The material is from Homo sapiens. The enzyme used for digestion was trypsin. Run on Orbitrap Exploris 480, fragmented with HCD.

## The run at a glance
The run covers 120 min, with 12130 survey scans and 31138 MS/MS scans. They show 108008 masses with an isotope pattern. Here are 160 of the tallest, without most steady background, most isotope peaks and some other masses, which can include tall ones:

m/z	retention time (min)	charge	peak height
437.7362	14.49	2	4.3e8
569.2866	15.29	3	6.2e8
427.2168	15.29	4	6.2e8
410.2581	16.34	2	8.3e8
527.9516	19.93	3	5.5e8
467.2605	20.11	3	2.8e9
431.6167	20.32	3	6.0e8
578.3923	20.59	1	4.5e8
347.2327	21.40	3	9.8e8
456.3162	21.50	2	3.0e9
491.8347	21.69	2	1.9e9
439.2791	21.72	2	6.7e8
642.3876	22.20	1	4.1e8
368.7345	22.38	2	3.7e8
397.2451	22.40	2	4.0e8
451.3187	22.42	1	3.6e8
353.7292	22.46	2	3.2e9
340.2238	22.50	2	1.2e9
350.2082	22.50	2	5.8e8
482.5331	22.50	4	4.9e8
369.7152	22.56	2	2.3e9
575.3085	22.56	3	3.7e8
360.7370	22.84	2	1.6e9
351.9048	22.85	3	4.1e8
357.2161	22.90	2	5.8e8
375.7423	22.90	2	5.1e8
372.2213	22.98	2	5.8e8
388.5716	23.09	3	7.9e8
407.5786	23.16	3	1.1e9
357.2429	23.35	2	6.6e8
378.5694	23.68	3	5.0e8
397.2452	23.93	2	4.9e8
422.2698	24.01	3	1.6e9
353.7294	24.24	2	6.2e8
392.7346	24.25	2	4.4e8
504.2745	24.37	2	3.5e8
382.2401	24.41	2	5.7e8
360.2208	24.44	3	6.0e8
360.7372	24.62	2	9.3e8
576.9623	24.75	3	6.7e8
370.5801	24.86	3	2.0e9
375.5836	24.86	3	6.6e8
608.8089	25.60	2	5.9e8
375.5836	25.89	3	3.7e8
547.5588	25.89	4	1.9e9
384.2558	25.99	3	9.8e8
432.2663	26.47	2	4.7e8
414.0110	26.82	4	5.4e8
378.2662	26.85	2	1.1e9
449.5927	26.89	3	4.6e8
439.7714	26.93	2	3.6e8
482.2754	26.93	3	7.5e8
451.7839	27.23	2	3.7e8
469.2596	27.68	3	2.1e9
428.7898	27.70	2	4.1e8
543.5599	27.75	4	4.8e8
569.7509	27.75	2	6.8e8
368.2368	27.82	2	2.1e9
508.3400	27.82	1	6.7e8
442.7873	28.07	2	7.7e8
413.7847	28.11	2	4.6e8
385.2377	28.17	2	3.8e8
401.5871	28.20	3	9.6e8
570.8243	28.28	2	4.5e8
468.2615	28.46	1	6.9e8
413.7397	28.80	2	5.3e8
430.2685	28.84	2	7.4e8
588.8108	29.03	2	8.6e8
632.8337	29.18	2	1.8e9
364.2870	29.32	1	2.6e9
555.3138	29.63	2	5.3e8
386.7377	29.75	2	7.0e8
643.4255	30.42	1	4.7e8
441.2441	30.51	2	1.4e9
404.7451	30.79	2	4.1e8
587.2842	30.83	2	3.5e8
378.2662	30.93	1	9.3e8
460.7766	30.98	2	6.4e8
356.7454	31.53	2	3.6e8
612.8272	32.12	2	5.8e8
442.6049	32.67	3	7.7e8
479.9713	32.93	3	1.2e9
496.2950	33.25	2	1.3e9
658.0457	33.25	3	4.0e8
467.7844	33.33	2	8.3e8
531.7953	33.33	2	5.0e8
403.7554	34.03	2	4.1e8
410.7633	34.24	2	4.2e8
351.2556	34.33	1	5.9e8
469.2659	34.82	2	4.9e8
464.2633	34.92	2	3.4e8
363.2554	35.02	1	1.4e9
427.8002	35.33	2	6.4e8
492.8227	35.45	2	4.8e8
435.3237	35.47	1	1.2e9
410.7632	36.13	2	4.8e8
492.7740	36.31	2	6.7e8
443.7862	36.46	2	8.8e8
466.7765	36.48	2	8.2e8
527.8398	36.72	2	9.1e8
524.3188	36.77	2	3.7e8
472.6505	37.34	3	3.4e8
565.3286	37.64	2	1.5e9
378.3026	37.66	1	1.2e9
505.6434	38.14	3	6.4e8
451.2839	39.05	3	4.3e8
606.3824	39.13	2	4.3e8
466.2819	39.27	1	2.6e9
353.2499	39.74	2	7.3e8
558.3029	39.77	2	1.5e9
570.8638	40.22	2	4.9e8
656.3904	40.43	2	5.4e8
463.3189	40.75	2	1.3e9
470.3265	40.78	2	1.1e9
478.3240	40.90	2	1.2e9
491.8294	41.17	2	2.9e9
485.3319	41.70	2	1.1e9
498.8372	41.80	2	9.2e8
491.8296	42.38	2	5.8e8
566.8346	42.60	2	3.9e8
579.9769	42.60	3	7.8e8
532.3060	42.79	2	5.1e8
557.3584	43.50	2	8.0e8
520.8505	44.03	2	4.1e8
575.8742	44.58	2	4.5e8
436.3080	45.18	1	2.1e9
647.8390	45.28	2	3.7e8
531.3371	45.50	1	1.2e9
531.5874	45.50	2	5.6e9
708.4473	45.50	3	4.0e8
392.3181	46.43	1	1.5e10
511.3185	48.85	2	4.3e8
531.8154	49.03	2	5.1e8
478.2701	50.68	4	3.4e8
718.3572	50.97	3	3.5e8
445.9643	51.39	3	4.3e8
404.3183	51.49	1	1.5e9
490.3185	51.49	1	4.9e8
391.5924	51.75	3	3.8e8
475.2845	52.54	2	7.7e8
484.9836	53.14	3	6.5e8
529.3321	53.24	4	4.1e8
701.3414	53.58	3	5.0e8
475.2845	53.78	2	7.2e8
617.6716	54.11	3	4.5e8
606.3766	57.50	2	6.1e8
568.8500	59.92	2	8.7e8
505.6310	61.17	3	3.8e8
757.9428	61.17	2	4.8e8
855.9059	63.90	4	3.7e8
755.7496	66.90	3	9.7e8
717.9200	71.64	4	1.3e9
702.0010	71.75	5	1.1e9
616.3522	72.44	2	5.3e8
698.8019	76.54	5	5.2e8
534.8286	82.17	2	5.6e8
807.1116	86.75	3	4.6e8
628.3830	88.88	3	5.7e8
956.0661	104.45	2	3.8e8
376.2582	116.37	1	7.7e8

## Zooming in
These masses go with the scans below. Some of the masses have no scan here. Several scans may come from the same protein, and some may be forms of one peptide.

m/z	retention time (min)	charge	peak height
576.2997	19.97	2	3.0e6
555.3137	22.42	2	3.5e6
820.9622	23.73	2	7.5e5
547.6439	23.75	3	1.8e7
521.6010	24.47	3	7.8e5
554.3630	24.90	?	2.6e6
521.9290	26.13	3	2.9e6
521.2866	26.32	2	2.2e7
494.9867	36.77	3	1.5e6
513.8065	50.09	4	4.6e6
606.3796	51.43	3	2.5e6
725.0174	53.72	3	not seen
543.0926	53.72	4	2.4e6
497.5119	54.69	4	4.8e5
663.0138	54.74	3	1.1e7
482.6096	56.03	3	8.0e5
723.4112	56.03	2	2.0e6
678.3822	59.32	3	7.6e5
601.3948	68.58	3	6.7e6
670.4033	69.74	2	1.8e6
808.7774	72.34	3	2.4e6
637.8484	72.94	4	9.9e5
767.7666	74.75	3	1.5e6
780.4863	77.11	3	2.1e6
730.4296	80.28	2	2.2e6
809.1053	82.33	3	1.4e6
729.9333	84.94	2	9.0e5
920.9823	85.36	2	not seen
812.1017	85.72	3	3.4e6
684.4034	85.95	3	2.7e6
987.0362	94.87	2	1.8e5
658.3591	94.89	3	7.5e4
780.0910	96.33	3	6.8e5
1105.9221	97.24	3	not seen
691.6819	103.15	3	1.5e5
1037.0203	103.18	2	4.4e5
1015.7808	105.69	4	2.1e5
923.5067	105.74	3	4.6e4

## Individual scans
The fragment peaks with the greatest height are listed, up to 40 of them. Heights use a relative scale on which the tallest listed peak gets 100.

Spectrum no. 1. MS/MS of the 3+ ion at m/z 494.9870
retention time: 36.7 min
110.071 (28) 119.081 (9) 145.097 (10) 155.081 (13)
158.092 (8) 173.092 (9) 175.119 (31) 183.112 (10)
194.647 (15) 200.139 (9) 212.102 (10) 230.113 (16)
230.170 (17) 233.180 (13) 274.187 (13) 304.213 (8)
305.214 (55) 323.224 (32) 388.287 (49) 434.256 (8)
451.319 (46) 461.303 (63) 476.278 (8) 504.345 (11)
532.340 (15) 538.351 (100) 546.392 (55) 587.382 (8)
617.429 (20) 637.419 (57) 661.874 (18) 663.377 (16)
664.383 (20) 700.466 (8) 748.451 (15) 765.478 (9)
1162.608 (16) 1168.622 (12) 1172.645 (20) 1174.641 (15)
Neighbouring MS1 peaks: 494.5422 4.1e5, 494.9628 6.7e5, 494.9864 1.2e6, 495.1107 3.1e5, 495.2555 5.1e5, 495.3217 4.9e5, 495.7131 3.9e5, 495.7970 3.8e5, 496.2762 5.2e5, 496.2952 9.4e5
Candidate sequences:
- LK[TMTpro]ATQVSK[TMTpro] (99%)
Protein: Gelsolin (GSN, P06396)
Peak identities: 305.21 [intact tag], 451.32 [y1], 538.35 [y2], 546.39 [b2], 617.43 [b3], 637.42 [y3], 700.47 [b4-H2O], 748.45 [y4-NH3], 765.48 [y4]

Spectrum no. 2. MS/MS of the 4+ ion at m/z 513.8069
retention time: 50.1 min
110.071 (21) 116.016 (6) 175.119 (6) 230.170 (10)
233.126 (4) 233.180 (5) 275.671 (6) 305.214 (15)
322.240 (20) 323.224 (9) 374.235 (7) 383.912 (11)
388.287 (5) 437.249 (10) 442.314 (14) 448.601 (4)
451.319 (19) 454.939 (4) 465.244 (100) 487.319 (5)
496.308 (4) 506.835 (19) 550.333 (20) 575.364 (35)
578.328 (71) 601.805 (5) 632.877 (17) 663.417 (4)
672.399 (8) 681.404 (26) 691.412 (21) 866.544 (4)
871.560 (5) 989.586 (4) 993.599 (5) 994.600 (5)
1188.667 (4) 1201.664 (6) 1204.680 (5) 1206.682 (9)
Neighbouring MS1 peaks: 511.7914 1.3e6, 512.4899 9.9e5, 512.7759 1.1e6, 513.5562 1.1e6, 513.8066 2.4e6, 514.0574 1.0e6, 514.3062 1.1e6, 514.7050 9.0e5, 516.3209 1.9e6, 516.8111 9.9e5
Candidate sequences:
- [TMTpro]-C[Carbamidomethyl]IIPN[Deamidated]HEK[TMTpro]K[TMTpro] (99%)
Protein: Myosin-9 (MYH9, P35579)
Peak identities: 110.07 [imm H], 305.21 [intact tag], 383.91 [y4+++], 437.25 [a1], 442.31 [y2++], 451.32 [y1], 465.24 [b1], 506.84 [y3++], 550.33 [a2], 575.36 [y4++], 578.33 [b2], 632.88 [y5++], 663.42 [a3], 672.40 [y6-H2O++], 681.40 [y6++], 691.41 [b3]

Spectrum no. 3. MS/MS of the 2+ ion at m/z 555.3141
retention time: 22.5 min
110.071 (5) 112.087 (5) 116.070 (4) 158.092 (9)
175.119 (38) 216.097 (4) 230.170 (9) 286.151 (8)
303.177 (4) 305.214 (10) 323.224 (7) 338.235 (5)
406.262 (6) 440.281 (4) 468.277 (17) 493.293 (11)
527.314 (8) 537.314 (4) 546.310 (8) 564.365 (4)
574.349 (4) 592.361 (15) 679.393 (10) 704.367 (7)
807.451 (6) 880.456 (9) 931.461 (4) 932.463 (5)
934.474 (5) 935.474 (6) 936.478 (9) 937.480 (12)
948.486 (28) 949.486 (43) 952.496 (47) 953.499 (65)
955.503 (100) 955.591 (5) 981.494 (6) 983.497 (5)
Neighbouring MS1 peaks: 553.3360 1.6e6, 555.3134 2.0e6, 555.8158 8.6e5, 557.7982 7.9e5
Candidate sequences:
- [TMTpro]-TSVSQQR (99%)
Protein: Lysyl oxidase homolog 1 (LOXL1, Q08397)
Peak identities: 112.09 [imm R-NH3], 158.09 [y1-NH3], 175.12 [y1], 286.15 [y2-NH3], 303.18 [y2], 305.21 [intact tag], 406.26 [b1], 493.29 [b2], 546.31 [prec-H2O++], 564.37 [a3], 574.35 [b3-H2O], 592.36 [b3], 679.39 [b4], 704.37 [y6], 807.45 [b5]

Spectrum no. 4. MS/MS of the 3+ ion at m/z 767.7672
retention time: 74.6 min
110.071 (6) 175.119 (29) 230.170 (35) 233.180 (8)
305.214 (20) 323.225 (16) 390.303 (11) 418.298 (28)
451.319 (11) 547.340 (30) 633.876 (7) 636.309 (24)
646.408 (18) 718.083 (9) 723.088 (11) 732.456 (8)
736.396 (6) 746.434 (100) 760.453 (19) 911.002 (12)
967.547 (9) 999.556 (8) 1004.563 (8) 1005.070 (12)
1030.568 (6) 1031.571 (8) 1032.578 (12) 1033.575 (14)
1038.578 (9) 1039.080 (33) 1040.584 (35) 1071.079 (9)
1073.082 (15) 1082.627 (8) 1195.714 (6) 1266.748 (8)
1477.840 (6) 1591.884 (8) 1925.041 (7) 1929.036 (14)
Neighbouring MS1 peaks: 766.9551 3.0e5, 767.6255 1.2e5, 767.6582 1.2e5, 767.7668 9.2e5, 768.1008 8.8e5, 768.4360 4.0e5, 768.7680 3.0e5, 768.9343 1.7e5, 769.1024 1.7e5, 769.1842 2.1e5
Candidate sequences:
- [TMTpro]-LEVNLQAM[Oxidation]K[TMTpro]AQFER (99%)
Protein: Myosin-9 (MYH9, P35579)
Peak identities: 175.12 [y1], 305.21 [intact tag], 390.30 [a1], 418.30 [b1], 547.34 [b2], 646.41 [b3], 732.46 [a4], 746.43 [prec-CH4SO+++], 760.45 [b4], 1082.63 [y6], 1477.84 [y10-CH4SO], 1591.88 [y11-CH4SO]

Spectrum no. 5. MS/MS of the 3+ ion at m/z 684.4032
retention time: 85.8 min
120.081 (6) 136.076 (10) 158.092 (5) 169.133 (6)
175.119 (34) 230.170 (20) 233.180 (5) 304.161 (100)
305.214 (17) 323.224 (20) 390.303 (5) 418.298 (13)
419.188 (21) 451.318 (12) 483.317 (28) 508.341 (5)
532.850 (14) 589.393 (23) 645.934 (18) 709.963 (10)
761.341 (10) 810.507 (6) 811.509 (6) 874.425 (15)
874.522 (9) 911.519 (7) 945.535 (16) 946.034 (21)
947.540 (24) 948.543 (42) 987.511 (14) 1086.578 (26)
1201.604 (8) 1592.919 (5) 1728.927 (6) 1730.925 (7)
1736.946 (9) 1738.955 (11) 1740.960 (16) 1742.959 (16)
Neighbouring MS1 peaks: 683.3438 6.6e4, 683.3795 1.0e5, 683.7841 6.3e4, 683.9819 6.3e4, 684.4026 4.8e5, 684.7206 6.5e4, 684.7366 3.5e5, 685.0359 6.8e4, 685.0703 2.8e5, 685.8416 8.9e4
Candidate sequences:
- [TMTpro]-LK[TMTpro]DVLLQVDDER (99%)
Protein: Myosin-9 (MYH9, P35579)
Peak identities: 158.09 [y1-NH3], 175.12 [y1], 304.16 [y2], 305.21 [intact tag], 390.30 [a1], 418.30 [b1], 419.19 [y3], 483.32 [b3++], 532.85 [b4++], 589.39 [b5++], 645.93 [b6++], 709.96 [b7++], 761.34 [y6], 874.43 [y7], 874.52 [b10++], 987.51 [y8], 1086.58 [y9], 1201.60 [y10]

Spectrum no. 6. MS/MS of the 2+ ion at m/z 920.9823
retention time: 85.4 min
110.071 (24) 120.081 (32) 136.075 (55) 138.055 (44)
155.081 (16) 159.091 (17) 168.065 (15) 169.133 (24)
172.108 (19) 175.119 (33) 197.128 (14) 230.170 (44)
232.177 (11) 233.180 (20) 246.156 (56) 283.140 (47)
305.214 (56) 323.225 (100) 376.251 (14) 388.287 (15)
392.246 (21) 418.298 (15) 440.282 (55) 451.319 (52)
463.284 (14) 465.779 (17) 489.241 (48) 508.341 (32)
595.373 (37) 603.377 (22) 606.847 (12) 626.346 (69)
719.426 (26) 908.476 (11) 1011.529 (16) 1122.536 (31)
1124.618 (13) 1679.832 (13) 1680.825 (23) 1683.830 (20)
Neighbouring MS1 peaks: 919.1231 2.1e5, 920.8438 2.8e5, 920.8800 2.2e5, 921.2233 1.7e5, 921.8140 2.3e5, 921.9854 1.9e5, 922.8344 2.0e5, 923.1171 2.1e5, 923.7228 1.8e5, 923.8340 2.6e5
Candidate sequences:
- [TMTpro]-SVIDYELIDQDAR (99%)
Protein: Annexin A2 (ANXA2, P07355)
Peak identities: 136.08 [imm Y], 175.12 [y1], 246.16 [y2], 305.21 [intact tag], 392.25 [b1], 489.24 [y4], 719.43 [b4], 1011.53 [b6], 1122.54 [y9], 1124.62 [b7]

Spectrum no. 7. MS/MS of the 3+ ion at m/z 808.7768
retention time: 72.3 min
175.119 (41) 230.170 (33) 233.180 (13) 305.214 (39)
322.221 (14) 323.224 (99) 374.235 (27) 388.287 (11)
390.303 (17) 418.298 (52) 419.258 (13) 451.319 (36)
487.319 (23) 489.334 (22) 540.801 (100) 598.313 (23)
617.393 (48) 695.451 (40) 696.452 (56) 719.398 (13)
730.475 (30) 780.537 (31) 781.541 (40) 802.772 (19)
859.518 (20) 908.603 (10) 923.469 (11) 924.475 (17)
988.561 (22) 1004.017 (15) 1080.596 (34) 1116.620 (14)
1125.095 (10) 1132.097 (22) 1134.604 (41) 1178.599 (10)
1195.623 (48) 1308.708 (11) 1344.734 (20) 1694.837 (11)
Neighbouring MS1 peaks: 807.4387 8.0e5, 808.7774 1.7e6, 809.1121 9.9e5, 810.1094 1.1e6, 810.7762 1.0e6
Candidate sequences:
- [TMTpro]-IAQLEEQLDNETK[TMTpro]ER (99%)
Protein: Myosin-9 (MYH9, P35579)
Peak identities: 175.12 [y1], 305.21 [intact tag], 390.30 [a1], 418.30 [b1], 419.26 [y4++], 489.33 [b2], 540.80 [y6++], 598.31 [y7++], 617.39 [b3], 730.48 [b4], 802.77 [prec-H2O+++], 859.52 [b5], 988.56 [b6], 1004.02 [y14++], 1080.60 [y6], 1116.62 [b7], 1178.60 [y7-NH3], 1195.62 [y7], 1308.71 [y8], 1344.73 [b9], 1694.84 [y11]

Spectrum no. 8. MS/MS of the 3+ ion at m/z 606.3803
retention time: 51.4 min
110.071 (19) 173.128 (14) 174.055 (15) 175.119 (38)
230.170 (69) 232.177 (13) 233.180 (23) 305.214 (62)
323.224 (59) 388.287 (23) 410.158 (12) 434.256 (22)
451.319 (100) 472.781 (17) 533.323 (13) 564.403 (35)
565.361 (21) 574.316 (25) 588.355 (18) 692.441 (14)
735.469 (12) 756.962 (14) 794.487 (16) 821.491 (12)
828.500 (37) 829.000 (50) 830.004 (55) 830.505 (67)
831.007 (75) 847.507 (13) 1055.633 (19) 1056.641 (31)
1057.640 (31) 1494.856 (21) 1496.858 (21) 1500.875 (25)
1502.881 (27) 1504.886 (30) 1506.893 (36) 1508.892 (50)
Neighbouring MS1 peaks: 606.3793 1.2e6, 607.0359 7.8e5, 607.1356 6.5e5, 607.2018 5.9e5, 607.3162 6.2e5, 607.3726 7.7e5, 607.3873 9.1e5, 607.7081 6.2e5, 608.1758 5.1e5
Candidate sequences:
- [TMTpro]-EVSSLK[TMTpro]NK[TMTpro] (90%)
Protein: Myosin-9 (MYH9, P35579)
Peak identities: 305.21 [intact tag], 434.26 [b1], 451.32 [y1], 533.32 [b2], 565.36 [y2], 692.44 [y7++]

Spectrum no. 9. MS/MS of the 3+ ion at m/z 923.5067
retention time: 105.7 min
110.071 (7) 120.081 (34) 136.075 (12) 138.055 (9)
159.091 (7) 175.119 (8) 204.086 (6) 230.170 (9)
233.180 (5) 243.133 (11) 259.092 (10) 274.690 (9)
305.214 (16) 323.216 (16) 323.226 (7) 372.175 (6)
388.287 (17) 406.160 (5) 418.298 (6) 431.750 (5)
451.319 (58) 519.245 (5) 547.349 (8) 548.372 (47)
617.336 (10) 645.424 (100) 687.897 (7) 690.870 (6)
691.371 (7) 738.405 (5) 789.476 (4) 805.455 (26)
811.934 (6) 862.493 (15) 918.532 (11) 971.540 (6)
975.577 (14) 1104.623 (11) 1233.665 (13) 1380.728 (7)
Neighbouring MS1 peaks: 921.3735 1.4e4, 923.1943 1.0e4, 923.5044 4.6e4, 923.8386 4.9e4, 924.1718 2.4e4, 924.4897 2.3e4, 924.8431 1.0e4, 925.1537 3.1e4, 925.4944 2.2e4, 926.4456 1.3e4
Candidate sequences:
- TDVNK[TMTpro]IEEFLEEVLC[Carbamidomethyl]PPK[TMTpro] (99%)
Protein: Chloride intracellular channel protein 4 (CLIC4, Q9Y696)
Peak identities: 120.08 [imm F], 243.13 [IE internal], 259.09 [EE internal], 274.69 [y2++], 305.21 [intact tag], 323.22 [y3++], 372.18 [IEE internal], 406.16 [EEF internal], 431.75 [b5++], 451.32 [y1], 519.25 [IEEF internal], 547.35 [NK[TMTpro] internal], 548.37 [y2], 617.34 [b8++], 645.42 [y3], 690.87 [b9++], 691.37 [b9++ M+1], 738.41 [b10-H2O++], 789.48 [NK[TMTpro]IE internal], 805.46 [y4], 811.93 [b11++], 862.49 [b5], 918.53 [y5], 975.58 [b6], 1104.62 [b7], 1233.67 [b8], 1380.73 [b9]

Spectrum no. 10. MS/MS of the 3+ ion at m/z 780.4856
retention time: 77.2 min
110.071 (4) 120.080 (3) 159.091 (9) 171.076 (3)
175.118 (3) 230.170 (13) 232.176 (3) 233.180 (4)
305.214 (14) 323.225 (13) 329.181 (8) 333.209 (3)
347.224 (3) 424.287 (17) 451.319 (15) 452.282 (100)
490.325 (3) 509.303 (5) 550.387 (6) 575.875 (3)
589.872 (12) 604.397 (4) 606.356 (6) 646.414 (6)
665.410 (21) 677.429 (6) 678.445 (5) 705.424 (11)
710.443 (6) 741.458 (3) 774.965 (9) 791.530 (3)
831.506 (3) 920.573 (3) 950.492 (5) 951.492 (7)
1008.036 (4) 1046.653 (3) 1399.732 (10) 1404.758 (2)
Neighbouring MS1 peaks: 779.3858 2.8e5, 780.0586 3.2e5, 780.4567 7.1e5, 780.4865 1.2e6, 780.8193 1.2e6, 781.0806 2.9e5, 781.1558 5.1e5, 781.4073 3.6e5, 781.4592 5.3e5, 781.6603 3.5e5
Candidate sequences:
- [TMTpro]-K[TMTpro]VE[Methyl]AQLQELQVK[TMTpro] (85%)
Protein: Myosin-9 (MYH9, P35579)
Peak identities: 305.21 [intact tag], 451.32 [y1], 490.33 [b3++], 550.39 [y2], 589.87 [b5++], 646.41 [b6++], 678.45 [y3], 710.44 [b7++], 774.97 [b8++], 791.53 [y4], 831.51 [b9++], 920.57 [y5]

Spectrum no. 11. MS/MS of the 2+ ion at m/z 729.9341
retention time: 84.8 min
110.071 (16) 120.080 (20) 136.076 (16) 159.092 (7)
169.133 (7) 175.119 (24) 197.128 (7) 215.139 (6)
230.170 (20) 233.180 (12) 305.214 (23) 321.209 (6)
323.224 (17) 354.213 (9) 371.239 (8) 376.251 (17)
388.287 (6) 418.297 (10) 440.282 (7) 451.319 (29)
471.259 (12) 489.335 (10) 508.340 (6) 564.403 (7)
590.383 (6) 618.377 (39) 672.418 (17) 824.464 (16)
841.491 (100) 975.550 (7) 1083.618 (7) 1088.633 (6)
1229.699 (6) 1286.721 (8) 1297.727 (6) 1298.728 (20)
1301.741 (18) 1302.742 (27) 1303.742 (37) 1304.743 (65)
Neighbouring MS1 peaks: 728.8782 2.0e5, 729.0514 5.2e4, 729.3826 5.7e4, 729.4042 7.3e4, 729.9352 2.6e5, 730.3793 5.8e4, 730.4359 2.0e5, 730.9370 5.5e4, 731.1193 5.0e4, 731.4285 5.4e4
Candidate sequences:
- [TMTpro]-ALEPPYLPVR (99%)
Protein: Lysyl oxidase homolog 1 (LOXL1, Q08397)
Peak identities: 136.08 [imm Y], 175.12 [y1], 305.21 [intact tag], 354.21 [y3-NH3], 371.24 [y3], 376.25 [b1], 471.26 [PPYL internal], 489.34 [b2], 590.38 [a3], 618.38 [b3], 824.46 [y7-NH3], 841.49 [y7], 975.55 [b6], 1083.62 [y9], 1088.63 [b7]

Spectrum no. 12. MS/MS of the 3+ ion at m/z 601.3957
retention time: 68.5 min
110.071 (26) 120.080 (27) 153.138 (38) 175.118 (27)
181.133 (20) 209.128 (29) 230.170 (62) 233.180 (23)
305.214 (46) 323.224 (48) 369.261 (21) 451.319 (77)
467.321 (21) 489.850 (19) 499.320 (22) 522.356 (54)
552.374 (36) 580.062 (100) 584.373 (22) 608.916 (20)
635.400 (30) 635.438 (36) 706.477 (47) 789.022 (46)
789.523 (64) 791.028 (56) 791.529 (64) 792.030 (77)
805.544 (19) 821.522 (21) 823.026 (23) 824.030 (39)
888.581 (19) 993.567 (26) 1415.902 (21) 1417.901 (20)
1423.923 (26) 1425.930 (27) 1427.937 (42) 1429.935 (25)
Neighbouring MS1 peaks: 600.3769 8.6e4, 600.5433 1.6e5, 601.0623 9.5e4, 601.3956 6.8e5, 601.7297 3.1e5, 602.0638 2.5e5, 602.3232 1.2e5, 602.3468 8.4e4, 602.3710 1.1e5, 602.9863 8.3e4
Candidate sequences:
- [TMTpro]-K[TMTpro]LM[Oxidation]VALAK[TMTpro] (99%)
Protein: Annexin A2 (ANXA2, P07355) (or a close relative)
Peak identities: 305.21 [intact tag], 369.26 [b1++], 451.32 [y1], 499.32 [b3++], 522.36 [y2], 580.06 [prec-CH4SO+++], 584.37 [b5++], 635.44 [y3], 706.48 [y4], 805.54 [y5], 888.58 [y6-CH4SO]

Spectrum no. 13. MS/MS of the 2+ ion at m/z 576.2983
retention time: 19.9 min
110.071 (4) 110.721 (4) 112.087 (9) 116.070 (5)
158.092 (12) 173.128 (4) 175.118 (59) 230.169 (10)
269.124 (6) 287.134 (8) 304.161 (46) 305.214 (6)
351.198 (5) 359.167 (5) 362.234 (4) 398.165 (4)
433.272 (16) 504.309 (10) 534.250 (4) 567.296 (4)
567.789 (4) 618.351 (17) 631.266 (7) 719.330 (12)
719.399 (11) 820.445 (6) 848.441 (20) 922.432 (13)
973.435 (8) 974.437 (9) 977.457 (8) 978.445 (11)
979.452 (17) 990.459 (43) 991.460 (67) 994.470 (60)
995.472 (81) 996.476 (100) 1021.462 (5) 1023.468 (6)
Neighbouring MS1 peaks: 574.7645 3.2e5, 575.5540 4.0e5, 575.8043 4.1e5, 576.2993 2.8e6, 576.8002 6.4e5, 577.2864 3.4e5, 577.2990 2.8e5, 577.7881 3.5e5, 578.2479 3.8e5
Candidate sequences:
- [TMTpro]-QANTEER (90%)
Protein: Gelsolin (GSN, P06396)
Peak identities: 112.09 [imm R-NH3], 158.09 [y1-NH3], 175.12 [y1], 287.13 [y2-NH3], 304.16 [y2], 305.21 [intact tag], 433.27 [b1], 504.31 [b2], 534.25 [y4], 567.30 [prec-H2O++], 567.79 [prec-NH3++], 618.35 [b3], 631.27 [y5-NH3], 719.33 [y6], 719.40 [b4], 820.45 [a5], 848.44 [b5]

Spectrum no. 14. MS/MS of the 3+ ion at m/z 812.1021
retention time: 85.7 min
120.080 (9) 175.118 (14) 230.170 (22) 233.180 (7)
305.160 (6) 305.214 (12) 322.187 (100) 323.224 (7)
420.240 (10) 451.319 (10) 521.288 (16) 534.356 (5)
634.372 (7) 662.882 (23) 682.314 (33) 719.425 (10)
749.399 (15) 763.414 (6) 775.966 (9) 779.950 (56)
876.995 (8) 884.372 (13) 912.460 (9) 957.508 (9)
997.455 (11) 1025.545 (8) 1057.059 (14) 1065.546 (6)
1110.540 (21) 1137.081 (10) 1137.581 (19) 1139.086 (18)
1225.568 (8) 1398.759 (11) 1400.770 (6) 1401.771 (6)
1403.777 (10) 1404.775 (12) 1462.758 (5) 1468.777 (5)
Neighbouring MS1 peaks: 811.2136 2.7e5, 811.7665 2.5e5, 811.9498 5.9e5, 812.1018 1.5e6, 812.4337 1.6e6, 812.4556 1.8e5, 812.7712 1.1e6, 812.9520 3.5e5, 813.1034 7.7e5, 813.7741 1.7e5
Candidate sequences: unidentified

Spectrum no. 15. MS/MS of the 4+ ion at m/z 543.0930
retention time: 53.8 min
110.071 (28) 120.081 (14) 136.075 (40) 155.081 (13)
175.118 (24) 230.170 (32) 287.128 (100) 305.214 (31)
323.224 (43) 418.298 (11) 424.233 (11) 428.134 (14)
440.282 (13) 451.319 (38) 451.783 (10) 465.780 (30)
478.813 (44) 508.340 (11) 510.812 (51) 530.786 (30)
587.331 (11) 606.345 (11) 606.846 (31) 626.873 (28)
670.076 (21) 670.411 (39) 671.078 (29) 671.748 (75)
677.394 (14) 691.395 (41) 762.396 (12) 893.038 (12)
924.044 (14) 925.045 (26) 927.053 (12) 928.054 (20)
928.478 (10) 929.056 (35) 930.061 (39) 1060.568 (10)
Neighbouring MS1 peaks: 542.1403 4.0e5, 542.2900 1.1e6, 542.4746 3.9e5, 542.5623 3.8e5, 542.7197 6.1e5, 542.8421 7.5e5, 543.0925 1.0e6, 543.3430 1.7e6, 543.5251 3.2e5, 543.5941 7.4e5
Candidate sequences:
- [TMTpro]-REQEVNILK[TMTpro]K[TMTpro] (90%)
Protein: Myosin-9 (MYH9, P35579)
Peak identities: 305.21 [intact tag], 424.23 [b4++], 451.32 [y1], 530.79 [b6++], 587.33 [b7++], 1060.57 [b6]

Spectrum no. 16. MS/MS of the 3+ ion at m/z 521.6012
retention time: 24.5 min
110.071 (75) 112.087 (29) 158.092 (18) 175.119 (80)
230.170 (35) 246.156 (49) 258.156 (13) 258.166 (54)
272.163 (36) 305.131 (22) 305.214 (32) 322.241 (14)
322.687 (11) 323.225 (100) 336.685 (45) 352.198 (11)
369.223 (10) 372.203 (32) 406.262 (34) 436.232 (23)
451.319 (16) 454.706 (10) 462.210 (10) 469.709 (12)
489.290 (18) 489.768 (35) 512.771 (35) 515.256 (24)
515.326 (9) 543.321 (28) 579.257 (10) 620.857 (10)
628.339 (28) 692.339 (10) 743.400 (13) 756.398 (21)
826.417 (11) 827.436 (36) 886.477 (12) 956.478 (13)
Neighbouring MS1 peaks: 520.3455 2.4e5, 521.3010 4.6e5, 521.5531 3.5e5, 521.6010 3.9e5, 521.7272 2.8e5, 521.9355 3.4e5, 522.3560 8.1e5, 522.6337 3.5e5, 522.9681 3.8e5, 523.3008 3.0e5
Candidate sequences:
- [TMTpro]-THEAQIQEM[Oxidation]R (99%)
Protein: Myosin-9 (MYH9, P35579)
Peak identities: 110.07 [imm H], 112.09 [imm R-NH3], 158.09 [y1-NH3], 175.12 [y1], 258.16 [y2-CH4SO], 272.16 [b2++], 305.13 [y2-NH3], 305.21 [intact tag], 336.69 [b3++], 372.20 [b4++], 406.26 [b1], 436.23 [b5++], 515.26 [y4-CH4SO], 515.33 [a2], 543.32 [b2], 579.26 [y4], 628.34 [y5-CH4SO], 692.34 [y5], 743.40 [b4], 756.40 [y6-CH4SO], 827.44 [y7-CH4SO], 956.48 [y8-CH4SO]

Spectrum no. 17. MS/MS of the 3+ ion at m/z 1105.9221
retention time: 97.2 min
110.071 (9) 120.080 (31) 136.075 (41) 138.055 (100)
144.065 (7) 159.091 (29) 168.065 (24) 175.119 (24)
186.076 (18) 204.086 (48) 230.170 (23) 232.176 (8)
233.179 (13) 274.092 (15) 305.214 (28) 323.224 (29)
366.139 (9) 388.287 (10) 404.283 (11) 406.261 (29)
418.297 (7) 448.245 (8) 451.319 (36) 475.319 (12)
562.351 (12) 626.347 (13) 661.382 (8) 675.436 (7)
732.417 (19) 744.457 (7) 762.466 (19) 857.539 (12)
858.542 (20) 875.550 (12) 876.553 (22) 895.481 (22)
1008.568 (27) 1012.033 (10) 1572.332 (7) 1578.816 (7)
Candidate sequences:
- [TMTpro]-TPSAAYLWVGTGASEAEK[TMTpro]TGAQ[Deamidated]ELLR (65%)
Protein: Gelsolin (GSN, P06396), if the peptide is right
Peak identities: 136.08 [imm Y], 159.09 [imm W], 175.12 [y1], 305.21 [intact tag], 406.26 [b1], 475.32 [a2], 562.35 [a3], 661.38 [b4], 732.42 [b5], 895.48 [b6], 1008.57 [b7], 1012.03 [y17++]

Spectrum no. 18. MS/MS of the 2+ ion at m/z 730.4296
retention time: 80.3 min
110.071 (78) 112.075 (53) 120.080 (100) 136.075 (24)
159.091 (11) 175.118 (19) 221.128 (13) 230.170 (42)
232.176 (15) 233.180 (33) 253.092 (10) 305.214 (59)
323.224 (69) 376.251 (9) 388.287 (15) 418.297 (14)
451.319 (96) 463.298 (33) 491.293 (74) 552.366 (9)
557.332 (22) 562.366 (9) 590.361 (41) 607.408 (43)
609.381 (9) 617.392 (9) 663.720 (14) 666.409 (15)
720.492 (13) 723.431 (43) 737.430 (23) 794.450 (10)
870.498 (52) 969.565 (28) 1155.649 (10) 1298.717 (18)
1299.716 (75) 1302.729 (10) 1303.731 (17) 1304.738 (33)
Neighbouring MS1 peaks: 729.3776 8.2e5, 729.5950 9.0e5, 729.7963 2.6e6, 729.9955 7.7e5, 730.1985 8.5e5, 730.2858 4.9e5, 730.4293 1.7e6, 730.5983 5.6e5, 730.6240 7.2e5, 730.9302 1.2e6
Candidate sequences:
- [TMTpro]-WVFGGGTK[TMTpro] (99%)
Peak identities: 120.08 [imm F], 159.09 [imm W], 305.21 [intact tag], 451.32 [y1], 463.30 [a1], 491.29 [b1], 552.37 [y2], 562.37 [a2], 590.36 [b2], 609.38 [y3], 666.41 [y4], 723.43 [y5], 737.43 [b3], 794.45 [b4], 870.50 [y6], 969.57 [y7]

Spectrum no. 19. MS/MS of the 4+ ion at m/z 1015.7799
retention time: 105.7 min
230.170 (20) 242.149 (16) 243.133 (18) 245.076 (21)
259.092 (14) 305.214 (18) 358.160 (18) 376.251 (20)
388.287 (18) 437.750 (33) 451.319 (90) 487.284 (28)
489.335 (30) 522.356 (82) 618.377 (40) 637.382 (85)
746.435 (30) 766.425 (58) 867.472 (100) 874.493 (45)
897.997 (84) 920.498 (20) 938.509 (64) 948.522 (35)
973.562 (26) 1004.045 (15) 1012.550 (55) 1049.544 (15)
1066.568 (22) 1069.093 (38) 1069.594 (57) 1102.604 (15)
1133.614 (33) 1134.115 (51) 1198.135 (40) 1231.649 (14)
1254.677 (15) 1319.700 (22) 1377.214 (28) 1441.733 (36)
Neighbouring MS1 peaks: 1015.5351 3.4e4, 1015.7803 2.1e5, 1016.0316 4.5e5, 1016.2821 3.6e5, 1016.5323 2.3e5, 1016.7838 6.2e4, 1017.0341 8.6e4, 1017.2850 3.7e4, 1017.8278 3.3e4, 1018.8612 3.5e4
Candidate sequences:
- [TMTpro]-ALEQQVEEMK[TMTpro]TQLEELEDELQATEDAK[TMTpro] (99%)
Protein: Myosin-9 (MYH9, P35579)
Peak identities: 242.15 [QL internal], 243.13 [LE internal], 245.08 [ED internal], 259.09 [EE internal], 305.21 [intact tag], 358.16 [VEE internal], 376.25 [b1], 451.32 [y1], 489.34 [b2], 522.36 [y2], 618.38 [b3], 637.38 [y3], 746.44 [b4], 766.43 [y4], 867.47 [y5], 874.49 [b5], 898.00 [b10++], 920.50 [y6-H2O], 938.51 [y6], 948.52 [b11++], 973.56 [b6], 1004.05 [b12-NH3++], 1012.55 [b12++], 1049.54 [y7-NH3], 1066.57 [y7], 1069.09 [b13++], 1069.59 [b13++ M+1], 1102.60 [b7], 1133.61 [b14++], 1134.12 [b14++ M+1], 1198.14 [b15++], 1231.65 [b8], 1254.68 [b16++]

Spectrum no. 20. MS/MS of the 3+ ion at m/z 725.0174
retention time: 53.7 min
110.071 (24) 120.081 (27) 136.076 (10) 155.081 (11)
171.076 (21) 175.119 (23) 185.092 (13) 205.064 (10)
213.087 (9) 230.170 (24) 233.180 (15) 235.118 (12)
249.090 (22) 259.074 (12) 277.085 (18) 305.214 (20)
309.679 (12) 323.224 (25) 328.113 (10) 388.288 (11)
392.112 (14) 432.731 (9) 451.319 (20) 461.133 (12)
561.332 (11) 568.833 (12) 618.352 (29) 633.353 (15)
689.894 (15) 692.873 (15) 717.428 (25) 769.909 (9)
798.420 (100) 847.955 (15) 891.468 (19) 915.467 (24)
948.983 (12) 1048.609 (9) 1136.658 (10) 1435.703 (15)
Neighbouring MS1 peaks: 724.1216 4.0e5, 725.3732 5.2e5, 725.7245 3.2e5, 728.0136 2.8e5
Candidate sequences:
- M[Oxidation]EDSVGC[Carbamidomethyl]LETAEEVK[TMTpro]R (99%)
Protein: Myosin-9 (MYH9, P35579)
Peak identities: 175.12 [y1], 213.09 [b2-CH4SO], 249.09 [a2], 259.07 [b2-H2O], 277.09 [b2], 305.21 [intact tag], 328.11 [b3-CH4SO], 392.11 [b3], 461.13 [b4-H2O], 568.83 [y7++], 633.35 [y8++], 689.89 [y9++], 769.91 [y10++], 798.42 [y11++], 847.96 [y12++], 891.47 [y13++], 948.98 [y14++], 1136.66 [y7]

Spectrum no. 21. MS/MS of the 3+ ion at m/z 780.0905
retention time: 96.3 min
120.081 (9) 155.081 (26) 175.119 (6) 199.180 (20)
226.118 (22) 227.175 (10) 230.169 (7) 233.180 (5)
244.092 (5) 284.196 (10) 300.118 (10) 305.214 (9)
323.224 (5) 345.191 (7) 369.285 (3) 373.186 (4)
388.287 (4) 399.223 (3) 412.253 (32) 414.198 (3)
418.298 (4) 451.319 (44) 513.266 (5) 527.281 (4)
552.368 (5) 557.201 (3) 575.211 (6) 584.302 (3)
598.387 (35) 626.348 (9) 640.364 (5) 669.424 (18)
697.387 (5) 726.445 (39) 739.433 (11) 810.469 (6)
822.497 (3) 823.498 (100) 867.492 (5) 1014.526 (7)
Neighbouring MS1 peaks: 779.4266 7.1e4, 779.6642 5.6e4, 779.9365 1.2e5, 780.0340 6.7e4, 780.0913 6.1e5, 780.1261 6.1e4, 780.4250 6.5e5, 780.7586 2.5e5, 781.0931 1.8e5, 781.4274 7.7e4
Candidate sequences:
- IIGLDQVAGM[Oxidation]SETALPGAFK[TMTpro] (99%)
Protein: Myosin-9 (MYH9, P35579)
Peak identities: 120.08 [imm F], 155.08 [PG internal], 199.18 [a2], 226.12 [PGA internal], 227.18 [b2], 244.09 [DQ internal], 284.20 [b3], 305.21 [intact tag], 373.19 [PGAF internal], 399.22 [IGLD internal], 412.25 [y5++], 414.20 [GLDQ internal], 451.32 [y1], 598.39 [y2], 640.36 [b6], 669.42 [y3], 726.45 [y4], 739.43 [b7], 810.47 [b8], 823.50 [y5], 867.49 [b9], 1014.53 [b10]

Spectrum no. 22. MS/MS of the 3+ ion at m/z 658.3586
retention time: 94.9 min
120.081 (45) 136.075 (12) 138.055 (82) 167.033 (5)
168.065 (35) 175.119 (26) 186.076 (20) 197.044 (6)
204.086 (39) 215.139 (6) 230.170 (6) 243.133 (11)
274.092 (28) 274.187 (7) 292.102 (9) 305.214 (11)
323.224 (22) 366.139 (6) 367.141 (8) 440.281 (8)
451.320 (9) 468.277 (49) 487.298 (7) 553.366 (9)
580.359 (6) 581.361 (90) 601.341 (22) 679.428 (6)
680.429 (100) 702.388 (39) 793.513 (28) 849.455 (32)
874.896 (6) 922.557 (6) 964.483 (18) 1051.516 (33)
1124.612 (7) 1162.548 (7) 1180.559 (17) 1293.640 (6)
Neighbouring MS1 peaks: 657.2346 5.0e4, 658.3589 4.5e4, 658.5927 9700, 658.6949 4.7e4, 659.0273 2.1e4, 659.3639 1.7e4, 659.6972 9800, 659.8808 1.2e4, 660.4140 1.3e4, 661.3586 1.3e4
Candidate sequences:
- [TMTpro]-YIVLESDFTNNVVR (99%)
Protein: Lysyl oxidase homolog 1 (LOXL1, Q08397)
Peak identities: 120.08 [imm F], 136.08 [imm Y], 175.12 [y1], 215.14 [LE-CO internal], 243.13 [LE internal], 274.19 [y2], 305.21 [intact tag], 440.28 [a1], 468.28 [b1], 487.30 [y4], 553.37 [a2], 581.36 [b2], 601.34 [y5], 680.43 [b3], 702.39 [y6], 793.51 [b4], 849.46 [y7], 922.56 [b5], 964.48 [y8], 1051.52 [y9], 1124.61 [b7], 1162.55 [y10-H2O], 1180.56 [y10], 1293.64 [y11]

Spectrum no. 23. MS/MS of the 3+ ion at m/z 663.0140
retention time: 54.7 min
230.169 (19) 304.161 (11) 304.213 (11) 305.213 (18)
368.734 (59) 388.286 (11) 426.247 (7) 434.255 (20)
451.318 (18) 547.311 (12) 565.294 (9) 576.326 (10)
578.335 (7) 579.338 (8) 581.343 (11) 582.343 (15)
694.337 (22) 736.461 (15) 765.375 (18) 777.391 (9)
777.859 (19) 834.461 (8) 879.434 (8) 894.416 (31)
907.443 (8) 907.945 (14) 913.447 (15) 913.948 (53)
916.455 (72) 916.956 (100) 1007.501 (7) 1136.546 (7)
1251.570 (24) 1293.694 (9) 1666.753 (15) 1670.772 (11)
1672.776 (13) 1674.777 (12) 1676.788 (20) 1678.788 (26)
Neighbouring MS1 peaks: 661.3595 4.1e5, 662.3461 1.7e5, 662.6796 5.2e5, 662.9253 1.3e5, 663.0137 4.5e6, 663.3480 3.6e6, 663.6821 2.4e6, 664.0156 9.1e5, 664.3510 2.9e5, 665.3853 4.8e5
Candidate sequences:
- [TMTpro]-EMEAELEDERK[TMTpro] (99%)
Protein: Myosin-9 (MYH9, P35579)
Peak identities: 304.21 [y2++], 305.21 [intact tag], 368.73 [y3++], 426.25 [y4++], 434.26 [b1], 451.32 [y1], 547.31 [y6++], 565.29 [b2], 694.34 [b3], 736.46 [y3], 765.38 [b4], 777.39 [y10++], 834.46 [y4-NH3], 894.42 [b5], 1007.50 [b6], 1136.55 [b7], 1251.57 [b8], 1293.69 [y8]

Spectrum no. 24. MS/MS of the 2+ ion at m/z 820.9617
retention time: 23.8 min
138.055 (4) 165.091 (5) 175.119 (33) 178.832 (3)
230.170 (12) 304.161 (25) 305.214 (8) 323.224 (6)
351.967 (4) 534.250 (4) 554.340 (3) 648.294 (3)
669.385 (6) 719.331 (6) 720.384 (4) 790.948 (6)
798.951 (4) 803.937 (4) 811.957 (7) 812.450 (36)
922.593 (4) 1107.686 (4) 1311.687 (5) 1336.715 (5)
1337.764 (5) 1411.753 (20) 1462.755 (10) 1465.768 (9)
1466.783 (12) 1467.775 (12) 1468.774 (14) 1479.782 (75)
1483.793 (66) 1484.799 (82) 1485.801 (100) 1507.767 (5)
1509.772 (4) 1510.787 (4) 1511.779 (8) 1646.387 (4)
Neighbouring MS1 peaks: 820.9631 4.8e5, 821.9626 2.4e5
Compared with scan 13, this peptide measures about 489.33 Da heavier. Shared peaks include scan 13's y1, y2, y4 and y6. Shifted by that mass: scan 13's b1 to 922.59 (b3 here), b5 to 1337.76 (b7 here).
Candidate sequences:
- [TMTpro]-GK[TMTpro]QANTEER (99%)
Protein: Gelsolin (GSN, P06396)
Peak identities: 175.12 [y1], 304.16 [y2], 305.21 [intact tag], 534.25 [y4], 554.34 [b5++], 648.29 [y5], 669.39 [b7++], 719.33 [y6], 811.96 [prec-H2O++], 812.45 [prec-NH3++], 922.59 [b3], 1337.76 [b7]

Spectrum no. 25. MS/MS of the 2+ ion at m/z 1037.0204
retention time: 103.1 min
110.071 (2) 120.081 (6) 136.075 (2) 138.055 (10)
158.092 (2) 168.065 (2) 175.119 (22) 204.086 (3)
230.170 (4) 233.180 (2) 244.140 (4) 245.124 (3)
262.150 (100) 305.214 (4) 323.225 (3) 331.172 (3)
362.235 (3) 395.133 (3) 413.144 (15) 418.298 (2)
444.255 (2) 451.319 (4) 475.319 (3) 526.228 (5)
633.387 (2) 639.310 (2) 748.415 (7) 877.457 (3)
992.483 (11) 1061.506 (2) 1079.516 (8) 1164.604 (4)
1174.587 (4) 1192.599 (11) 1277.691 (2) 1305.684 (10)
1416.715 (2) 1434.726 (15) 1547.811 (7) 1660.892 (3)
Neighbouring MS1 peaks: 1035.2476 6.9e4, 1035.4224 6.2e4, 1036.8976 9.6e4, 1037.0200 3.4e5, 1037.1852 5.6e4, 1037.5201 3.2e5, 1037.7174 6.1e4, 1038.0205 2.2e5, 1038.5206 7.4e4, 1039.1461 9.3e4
Candidate sequences:
- [TMTpro]-GLGTDEDSLIEIIC[Trioxidation]SR (90%)
Protein: Annexin A2 (ANXA2, P07355) (or a close relative)
Peak identities: 158.09 [y1-NH3], 175.12 [y1], 244.14 [y2-H2O], 245.12 [y2-NH3], 262.15 [y2], 305.21 [intact tag], 362.24 [b1], 395.13 [y3-H2O], 413.14 [y3], 475.32 [b2], 526.23 [y4], 633.39 [b4], 639.31 [y5], 748.42 [b5], 877.46 [b6], 992.48 [b7], 1061.51 [b8-H2O], 1079.52 [b8], 1164.60 [a9], 1174.59 [b9-H2O], 1192.60 [b9], 1277.69 [a10], 1305.68 [b10], 1416.72 [b11-H2O], 1434.73 [b11], 1547.81 [b12], 1660.89 [b13]

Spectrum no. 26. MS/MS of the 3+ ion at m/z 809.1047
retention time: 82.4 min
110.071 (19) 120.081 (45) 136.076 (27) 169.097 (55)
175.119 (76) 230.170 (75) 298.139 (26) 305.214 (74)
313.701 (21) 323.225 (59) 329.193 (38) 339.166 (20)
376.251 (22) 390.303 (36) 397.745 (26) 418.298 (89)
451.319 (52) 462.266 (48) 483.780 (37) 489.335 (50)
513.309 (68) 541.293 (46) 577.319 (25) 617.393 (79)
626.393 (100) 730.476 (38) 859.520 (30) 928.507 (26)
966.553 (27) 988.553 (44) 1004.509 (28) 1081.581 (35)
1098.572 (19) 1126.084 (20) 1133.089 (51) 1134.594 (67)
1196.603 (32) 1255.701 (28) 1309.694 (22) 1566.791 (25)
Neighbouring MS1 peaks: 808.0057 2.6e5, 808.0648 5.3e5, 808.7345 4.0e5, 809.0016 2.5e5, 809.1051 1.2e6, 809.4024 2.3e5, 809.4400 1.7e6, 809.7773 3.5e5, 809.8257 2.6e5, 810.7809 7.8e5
Compared with scan 7, the neutral mass is about 0.98 Da heavier. The peaks in common include scan 7's b1, b2, b3, b4, b5, b6 and y1. Shifted by that mass, divided by the ion's charge: that scan's y6 to 1081.58, y6++ to 541.29, y7 to 1196.60, y8 to 1309.69, y14++ to 1004.51.
Candidate sequences:
- [TMTpro]-IAQLEEQLDN[Deamidated]ETK[TMTpro]ER (99%)
Protein: Myosin-9 (MYH9, P35579)
Peak identities: 175.12 [y1], 305.21 [intact tag], 390.30 [a1], 418.30 [b1], 483.78 [y5++], 489.34 [b2], 541.29 [y6++], 617.39 [b3], 730.48 [b4], 859.52 [b5], 966.55 [y5], 988.55 [b6], 1004.51 [y14++], 1081.58 [y6], 1196.60 [y7], 1309.69 [y8], 1566.79 [y10]

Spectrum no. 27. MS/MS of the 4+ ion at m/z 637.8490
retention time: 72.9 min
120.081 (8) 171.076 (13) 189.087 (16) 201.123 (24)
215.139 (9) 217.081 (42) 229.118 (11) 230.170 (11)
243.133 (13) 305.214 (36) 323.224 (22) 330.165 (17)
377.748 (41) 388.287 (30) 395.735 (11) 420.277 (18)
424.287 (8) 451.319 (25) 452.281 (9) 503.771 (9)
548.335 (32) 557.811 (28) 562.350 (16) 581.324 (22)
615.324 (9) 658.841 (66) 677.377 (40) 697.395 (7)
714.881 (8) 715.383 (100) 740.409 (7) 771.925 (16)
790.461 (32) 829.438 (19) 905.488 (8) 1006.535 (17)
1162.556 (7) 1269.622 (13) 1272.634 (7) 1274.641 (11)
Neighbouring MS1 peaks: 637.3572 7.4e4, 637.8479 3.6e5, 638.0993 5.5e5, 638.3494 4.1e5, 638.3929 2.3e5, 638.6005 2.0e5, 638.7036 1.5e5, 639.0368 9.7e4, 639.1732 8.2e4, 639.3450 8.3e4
Candidate sequences:
- TDLEK[TMTpro]DIISDTSGDFRK[TMTpro] (99%)
Protein: Annexin A2 (ANXA2, P07355) (or a close relative)
Peak identities: 120.08 [imm F], 189.09 [a2], 201.12 [IS internal], 215.14 [LE-CO internal], 217.08 [b2], 229.12 [DL internal], 243.13 [LE internal], 305.21 [intact tag], 330.17 [b3], 377.75 [y3++], 451.32 [y1], 503.77 [b6++], 548.34 [K[TMTpro]D internal], 557.81 [y7++], 562.35 [EK[TMTpro] internal], 615.32 [y8++], 658.84 [y9++], 677.38 [EK[TMTpro]D internal], 697.40 [y13+++], 715.38 [y10++], 740.41 [y14+++], 771.93 [y11++], 790.46 [DLEK[TMTpro] internal], 829.44 [y12++], 1006.54 [b6]

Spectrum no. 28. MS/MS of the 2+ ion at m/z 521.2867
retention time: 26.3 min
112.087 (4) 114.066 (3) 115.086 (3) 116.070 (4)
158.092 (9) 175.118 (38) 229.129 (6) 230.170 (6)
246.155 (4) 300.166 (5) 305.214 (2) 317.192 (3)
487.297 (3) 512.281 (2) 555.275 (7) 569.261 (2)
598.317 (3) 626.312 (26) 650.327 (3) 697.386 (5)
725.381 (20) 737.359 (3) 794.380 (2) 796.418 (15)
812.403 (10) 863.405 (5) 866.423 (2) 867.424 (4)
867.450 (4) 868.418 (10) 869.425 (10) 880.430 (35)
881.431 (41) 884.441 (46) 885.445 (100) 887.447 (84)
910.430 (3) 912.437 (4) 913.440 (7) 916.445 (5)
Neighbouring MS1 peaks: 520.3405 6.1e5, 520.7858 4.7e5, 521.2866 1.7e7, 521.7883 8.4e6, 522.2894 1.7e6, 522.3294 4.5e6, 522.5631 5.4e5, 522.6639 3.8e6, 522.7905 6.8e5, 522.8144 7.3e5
Candidate sequences:
- [TMTpro]-SM[Dioxidation]AVAAR (90%)
Protein: Myosin-9 (MYH9, P35579) (or a close relative)
Peak identities: 112.09 [imm R-NH3], 158.09 [y1-NH3], 175.12 [y1], 229.13 [y2-NH3], 246.16 [y2], 300.17 [y3-NH3], 305.21 [intact tag], 317.19 [y3], 487.30 [y5], 512.28 [prec-H2O++], 555.28 [b2], 598.32 [a3], 626.31 [b3], 650.33 [y6], 697.39 [a4], 725.38 [b4], 796.42 [b5], 867.45 [b6]

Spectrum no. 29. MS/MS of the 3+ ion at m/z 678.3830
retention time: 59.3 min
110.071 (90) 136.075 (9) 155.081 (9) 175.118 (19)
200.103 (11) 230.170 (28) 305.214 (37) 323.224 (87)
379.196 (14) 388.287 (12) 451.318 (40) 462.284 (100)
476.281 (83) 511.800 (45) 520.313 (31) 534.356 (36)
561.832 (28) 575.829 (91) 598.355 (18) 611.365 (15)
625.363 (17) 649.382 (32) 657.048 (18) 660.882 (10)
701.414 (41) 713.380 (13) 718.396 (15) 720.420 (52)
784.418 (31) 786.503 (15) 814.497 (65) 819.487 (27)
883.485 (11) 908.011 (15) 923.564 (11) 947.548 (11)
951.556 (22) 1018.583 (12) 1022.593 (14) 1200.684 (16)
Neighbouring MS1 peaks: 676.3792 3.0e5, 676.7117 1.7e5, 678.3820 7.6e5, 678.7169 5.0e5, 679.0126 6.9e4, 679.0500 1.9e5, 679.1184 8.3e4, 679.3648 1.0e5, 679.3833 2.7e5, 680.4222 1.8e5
Candidate sequences:
- [TMTpro]-Q[Ammonia-loss]IATLHAQVADM[Oxidation]K[TMTpro] (70%)
Protein: Myosin-9 (MYH9, P35579), if the peptide is right
Peak identities: 110.07 [imm H], 200.10 [AQ internal], 305.21 [intact tag], 451.32 [y1], 476.28 [b6++], 511.80 [b7++], 534.36 [y2-CH4SO], 575.83 [b8++], 598.36 [y2], 625.36 [b9++], 649.38 [y3-CH4SO], 657.05 [prec-CH4SO+++], 660.88 [b10++], 701.41 [b4], 713.38 [y3], 718.40 [b11++], 720.42 [y4-CH4SO], 784.42 [y4], 786.50 [a5], 814.50 [b5], 819.49 [y5-CH4SO], 883.49 [y5], 923.56 [a6], 947.55 [y6-CH4SO], 951.56 [b6], 1018.58 [y7-CH4SO], 1022.59 [b7]

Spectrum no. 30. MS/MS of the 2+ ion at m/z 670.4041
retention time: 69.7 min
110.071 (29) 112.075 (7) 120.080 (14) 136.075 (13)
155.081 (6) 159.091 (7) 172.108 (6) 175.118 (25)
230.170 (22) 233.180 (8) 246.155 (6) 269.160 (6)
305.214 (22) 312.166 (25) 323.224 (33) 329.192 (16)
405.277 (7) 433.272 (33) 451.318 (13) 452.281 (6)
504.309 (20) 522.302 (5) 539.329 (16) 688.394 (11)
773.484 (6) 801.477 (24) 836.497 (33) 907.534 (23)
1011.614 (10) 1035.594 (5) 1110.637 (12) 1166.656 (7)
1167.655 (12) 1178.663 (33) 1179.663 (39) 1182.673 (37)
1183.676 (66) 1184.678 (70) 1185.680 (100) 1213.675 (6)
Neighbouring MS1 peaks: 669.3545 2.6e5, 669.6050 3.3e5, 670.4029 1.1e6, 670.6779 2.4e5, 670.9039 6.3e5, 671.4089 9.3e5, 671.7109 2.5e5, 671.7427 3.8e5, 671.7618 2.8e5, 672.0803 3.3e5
Candidate sequences:
- [TMTpro]-QAPSLPLPGR (99%)
Protein: Lysyl oxidase homolog 1 (LOXL1, Q08397)
Peak identities: 175.12 [y1], 305.21 [intact tag], 312.17 [y3-NH3], 329.19 [y3], 405.28 [a1], 433.27 [b1], 504.31 [b2], 522.30 [y5-NH3], 539.33 [y5], 688.39 [b4], 773.48 [a5], 801.48 [b5], 836.50 [y8], 907.53 [y9], 1011.61 [b7]

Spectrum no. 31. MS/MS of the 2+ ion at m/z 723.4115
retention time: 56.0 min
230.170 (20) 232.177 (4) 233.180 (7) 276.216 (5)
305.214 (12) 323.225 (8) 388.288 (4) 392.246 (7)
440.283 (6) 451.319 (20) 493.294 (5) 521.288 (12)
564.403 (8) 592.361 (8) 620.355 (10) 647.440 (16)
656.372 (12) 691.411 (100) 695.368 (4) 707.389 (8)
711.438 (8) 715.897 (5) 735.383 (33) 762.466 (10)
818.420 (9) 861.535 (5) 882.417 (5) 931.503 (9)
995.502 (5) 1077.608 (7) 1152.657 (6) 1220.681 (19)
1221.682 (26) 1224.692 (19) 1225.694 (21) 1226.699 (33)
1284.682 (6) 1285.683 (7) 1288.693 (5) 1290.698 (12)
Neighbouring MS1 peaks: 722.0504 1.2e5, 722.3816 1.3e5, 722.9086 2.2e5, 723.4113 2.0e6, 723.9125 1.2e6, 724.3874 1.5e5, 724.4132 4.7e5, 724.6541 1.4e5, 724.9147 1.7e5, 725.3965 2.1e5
Candidate sequences:
- [TMTpro]-SEVDM[Oxidation]LK[TMTpro] (99%)
Protein: Annexin A2 (ANXA2, P07355) (or a close relative)
Peak identities: 305.21 [intact tag], 392.25 [b1], 451.32 [y1], 493.29 [a2], 521.29 [b2], 564.40 [y2], 592.36 [a3], 620.36 [b3], 647.44 [y3-CH4SO], 691.41 [prec-CH4SO++], 707.39 [a4], 711.44 [y3], 735.38 [b4], 762.47 [y4-CH4SO], 818.42 [b5-CH4SO], 861.54 [y5-CH4SO], 882.42 [b5], 931.50 [b6-CH4SO], 995.50 [b6]

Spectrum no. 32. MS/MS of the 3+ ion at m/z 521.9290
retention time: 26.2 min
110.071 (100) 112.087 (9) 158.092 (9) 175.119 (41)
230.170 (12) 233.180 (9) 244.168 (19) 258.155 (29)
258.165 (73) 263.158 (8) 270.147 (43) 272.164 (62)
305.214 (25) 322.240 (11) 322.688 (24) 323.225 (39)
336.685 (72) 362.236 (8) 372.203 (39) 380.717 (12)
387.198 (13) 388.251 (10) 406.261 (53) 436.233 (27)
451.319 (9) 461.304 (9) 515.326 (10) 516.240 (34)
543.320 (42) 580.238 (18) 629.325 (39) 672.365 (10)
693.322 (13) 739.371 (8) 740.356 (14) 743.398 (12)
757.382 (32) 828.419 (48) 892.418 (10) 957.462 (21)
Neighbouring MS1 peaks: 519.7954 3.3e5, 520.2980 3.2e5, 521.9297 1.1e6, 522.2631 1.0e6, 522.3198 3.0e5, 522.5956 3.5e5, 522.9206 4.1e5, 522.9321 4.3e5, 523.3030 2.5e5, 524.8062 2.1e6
Against scan 16, the neutral mass is about 0.98 Da heavier. Recurring here: that scan's b1, b2, b2++, b3++, b4, b4++, b5++ and y1. Shifted by that mass: that scan's y4 to 580.24, y5 to 693.32.
Candidate sequences:
- [TMTpro]-THEAQIQ[Deamidated]EM[Oxidation]R (98%)
Protein: Myosin-9 (MYH9, P35579)
Peak identities: 110.07 [imm H], 112.09 [imm R-NH3], 158.09 [y1-NH3], 175.12 [y1], 258.16 [y2-CH4SO], 263.16 [b2-H2O++], 272.16 [b2++], 305.21 [intact tag], 336.69 [b3++], 372.20 [b4++], 387.20 [y3-CH4SO], 406.26 [b1], 436.23 [b5++], 515.33 [a2], 516.24 [y4-CH4SO], 543.32 [b2], 580.24 [y4], 629.33 [y5-CH4SO], 672.37 [b3], 693.32 [y5], 743.40 [b4], 757.38 [y6-CH4SO], 828.42 [y7-CH4SO], 892.42 [y7], 957.46 [y8-CH4SO]

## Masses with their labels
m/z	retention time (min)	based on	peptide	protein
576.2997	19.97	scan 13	[TMTpro]-QANTEER	GSN
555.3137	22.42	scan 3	[TMTpro]-TSVSQQR	LOXL1
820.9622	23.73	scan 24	[TMTpro]-GK[TMTpro]QANTEER	GSN
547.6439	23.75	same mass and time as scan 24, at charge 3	[TMTpro]-GK[TMTpro]QANTEER	GSN
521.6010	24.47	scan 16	[TMTpro]-THEAQIQEM[Oxidation]R	MYH9
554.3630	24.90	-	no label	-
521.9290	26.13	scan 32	[TMTpro]-THEAQIQ[Deamidated]EM[Oxidation]R	MYH9
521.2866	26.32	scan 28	[TMTpro]-SM[Dioxidation]AVAAR	MYH9 (or a close relative)
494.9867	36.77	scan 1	LK[TMTpro]ATQVSK[TMTpro]	GSN
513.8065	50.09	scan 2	[TMTpro]-C[Carbamidomethyl]IIPN[Deamidated]HEK[TMTpro]K[TMTpro]	MYH9
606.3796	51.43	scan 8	[TMTpro]-EVSSLK[TMTpro]NK[TMTpro]	MYH9
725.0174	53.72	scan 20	M[Oxidation]EDSVGC[Carbamidomethyl]LETAEEVK[TMTpro]R	MYH9
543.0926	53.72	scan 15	[TMTpro]-REQEVNILK[TMTpro]K[TMTpro]	MYH9
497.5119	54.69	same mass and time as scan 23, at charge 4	[TMTpro]-EMEAELEDERK[TMTpro]	MYH9
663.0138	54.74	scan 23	[TMTpro]-EMEAELEDERK[TMTpro]	MYH9
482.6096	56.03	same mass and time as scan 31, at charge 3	[TMTpro]-SEVDM[Oxidation]LK[TMTpro]	ANXA2 (or a close relative)
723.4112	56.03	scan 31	[TMTpro]-SEVDM[Oxidation]LK[TMTpro]	ANXA2 (or a close relative)
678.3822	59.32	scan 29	[TMTpro]-Q[Ammonia-loss]IATLHAQVADM[Oxidation]K[TMTpro] (uncertain)	MYH9, if the peptide is right
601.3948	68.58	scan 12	[TMTpro]-K[TMTpro]LM[Oxidation]VALAK[TMTpro]	ANXA2 (or a close relative)
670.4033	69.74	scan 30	[TMTpro]-QAPSLPLPGR	LOXL1
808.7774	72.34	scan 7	[TMTpro]-IAQLEEQLDNETK[TMTpro]ER	MYH9
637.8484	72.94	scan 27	TDLEK[TMTpro]DIISDTSGDFRK[TMTpro]	ANXA2 (or a close relative)
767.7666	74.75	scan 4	[TMTpro]-LEVNLQAM[Oxidation]K[TMTpro]AQFER	MYH9
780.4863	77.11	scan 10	[TMTpro]-K[TMTpro]VE[Methyl]AQLQELQVK[TMTpro]	MYH9
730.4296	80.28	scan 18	[TMTpro]-WVFGGGTK[TMTpro]	-
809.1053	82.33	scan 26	[TMTpro]-IAQLEEQLDN[Deamidated]ETK[TMTpro]ER	MYH9
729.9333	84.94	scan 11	[TMTpro]-ALEPPYLPVR	LOXL1
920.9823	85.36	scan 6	[TMTpro]-SVIDYELIDQDAR	ANXA2
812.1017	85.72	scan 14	no label	-
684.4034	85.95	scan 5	[TMTpro]-LK[TMTpro]DVLLQVDDER	MYH9
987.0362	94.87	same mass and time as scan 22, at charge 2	[TMTpro]-YIVLESDFTNNVVR	LOXL1
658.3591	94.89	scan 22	[TMTpro]-YIVLESDFTNNVVR	LOXL1
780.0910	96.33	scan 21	IIGLDQVAGM[Oxidation]SETALPGAFK[TMTpro]	MYH9
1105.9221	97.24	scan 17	[TMTpro]-TPSAAYLWVGTGASEAEK[TMTpro]TGAQ[Deamidated]ELLR (uncertain)	GSN, if the peptide is right
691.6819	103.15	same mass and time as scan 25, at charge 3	[TMTpro]-GLGTDEDSLIEIIC[Trioxidation]SR	ANXA2 (or a close relative)
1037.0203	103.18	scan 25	[TMTpro]-GLGTDEDSLIEIIC[Trioxidation]SR	ANXA2 (or a close relative)
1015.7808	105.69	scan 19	[TMTpro]-ALEQQVEEMK[TMTpro]TQLEELEDELQATEDAK[TMTpro]	MYH9
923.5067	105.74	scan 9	TDVNK[TMTpro]IEEFLEEVLC[Carbamidomethyl]PPK[TMTpro]	CLIC4

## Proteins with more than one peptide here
- Scans 1, 13 and 24: 3 peptides of Gelsolin (GSN, P06396). These scans cover residues 238-245 and 347-355 of its 782 residues. Scan 17 may belong here too.
- Scans 2, 4, 5, 7, 8, 10, 15, 16, 19, 20, 21, 23, 26, 28 and 32: 13 peptides of Myosin-9 (MYH9, P35579). These scans cover residues 618-637, 671-679, 1165-1174, 1182-1191, 1249-1260, 1373-1388, 1529-1555, 1558-1571, 1593-1603, 1606-1612, 1816-1830, 1844-1855 and 1913-1920 of its 1960 residues. 1 of the peptides could also come from a close relative. Scan 29 may belong here too.
- Scans 3, 11, 22 and 30: 4 peptides of Lysyl oxidase homolog 1 (LOXL1, Q08397). These scans cover residues 96-105, 144-150, 326-335 and 541-554 of its 574 residues.
- Scans 6, 12, 25, 27 and 31: 5 peptides of Annexin A2 (ANXA2, P07355). These scans cover residues 120-135, 153-176, 184-196 and 296-302 of its 339 residues. 4 of the peptides could also come from a close relative.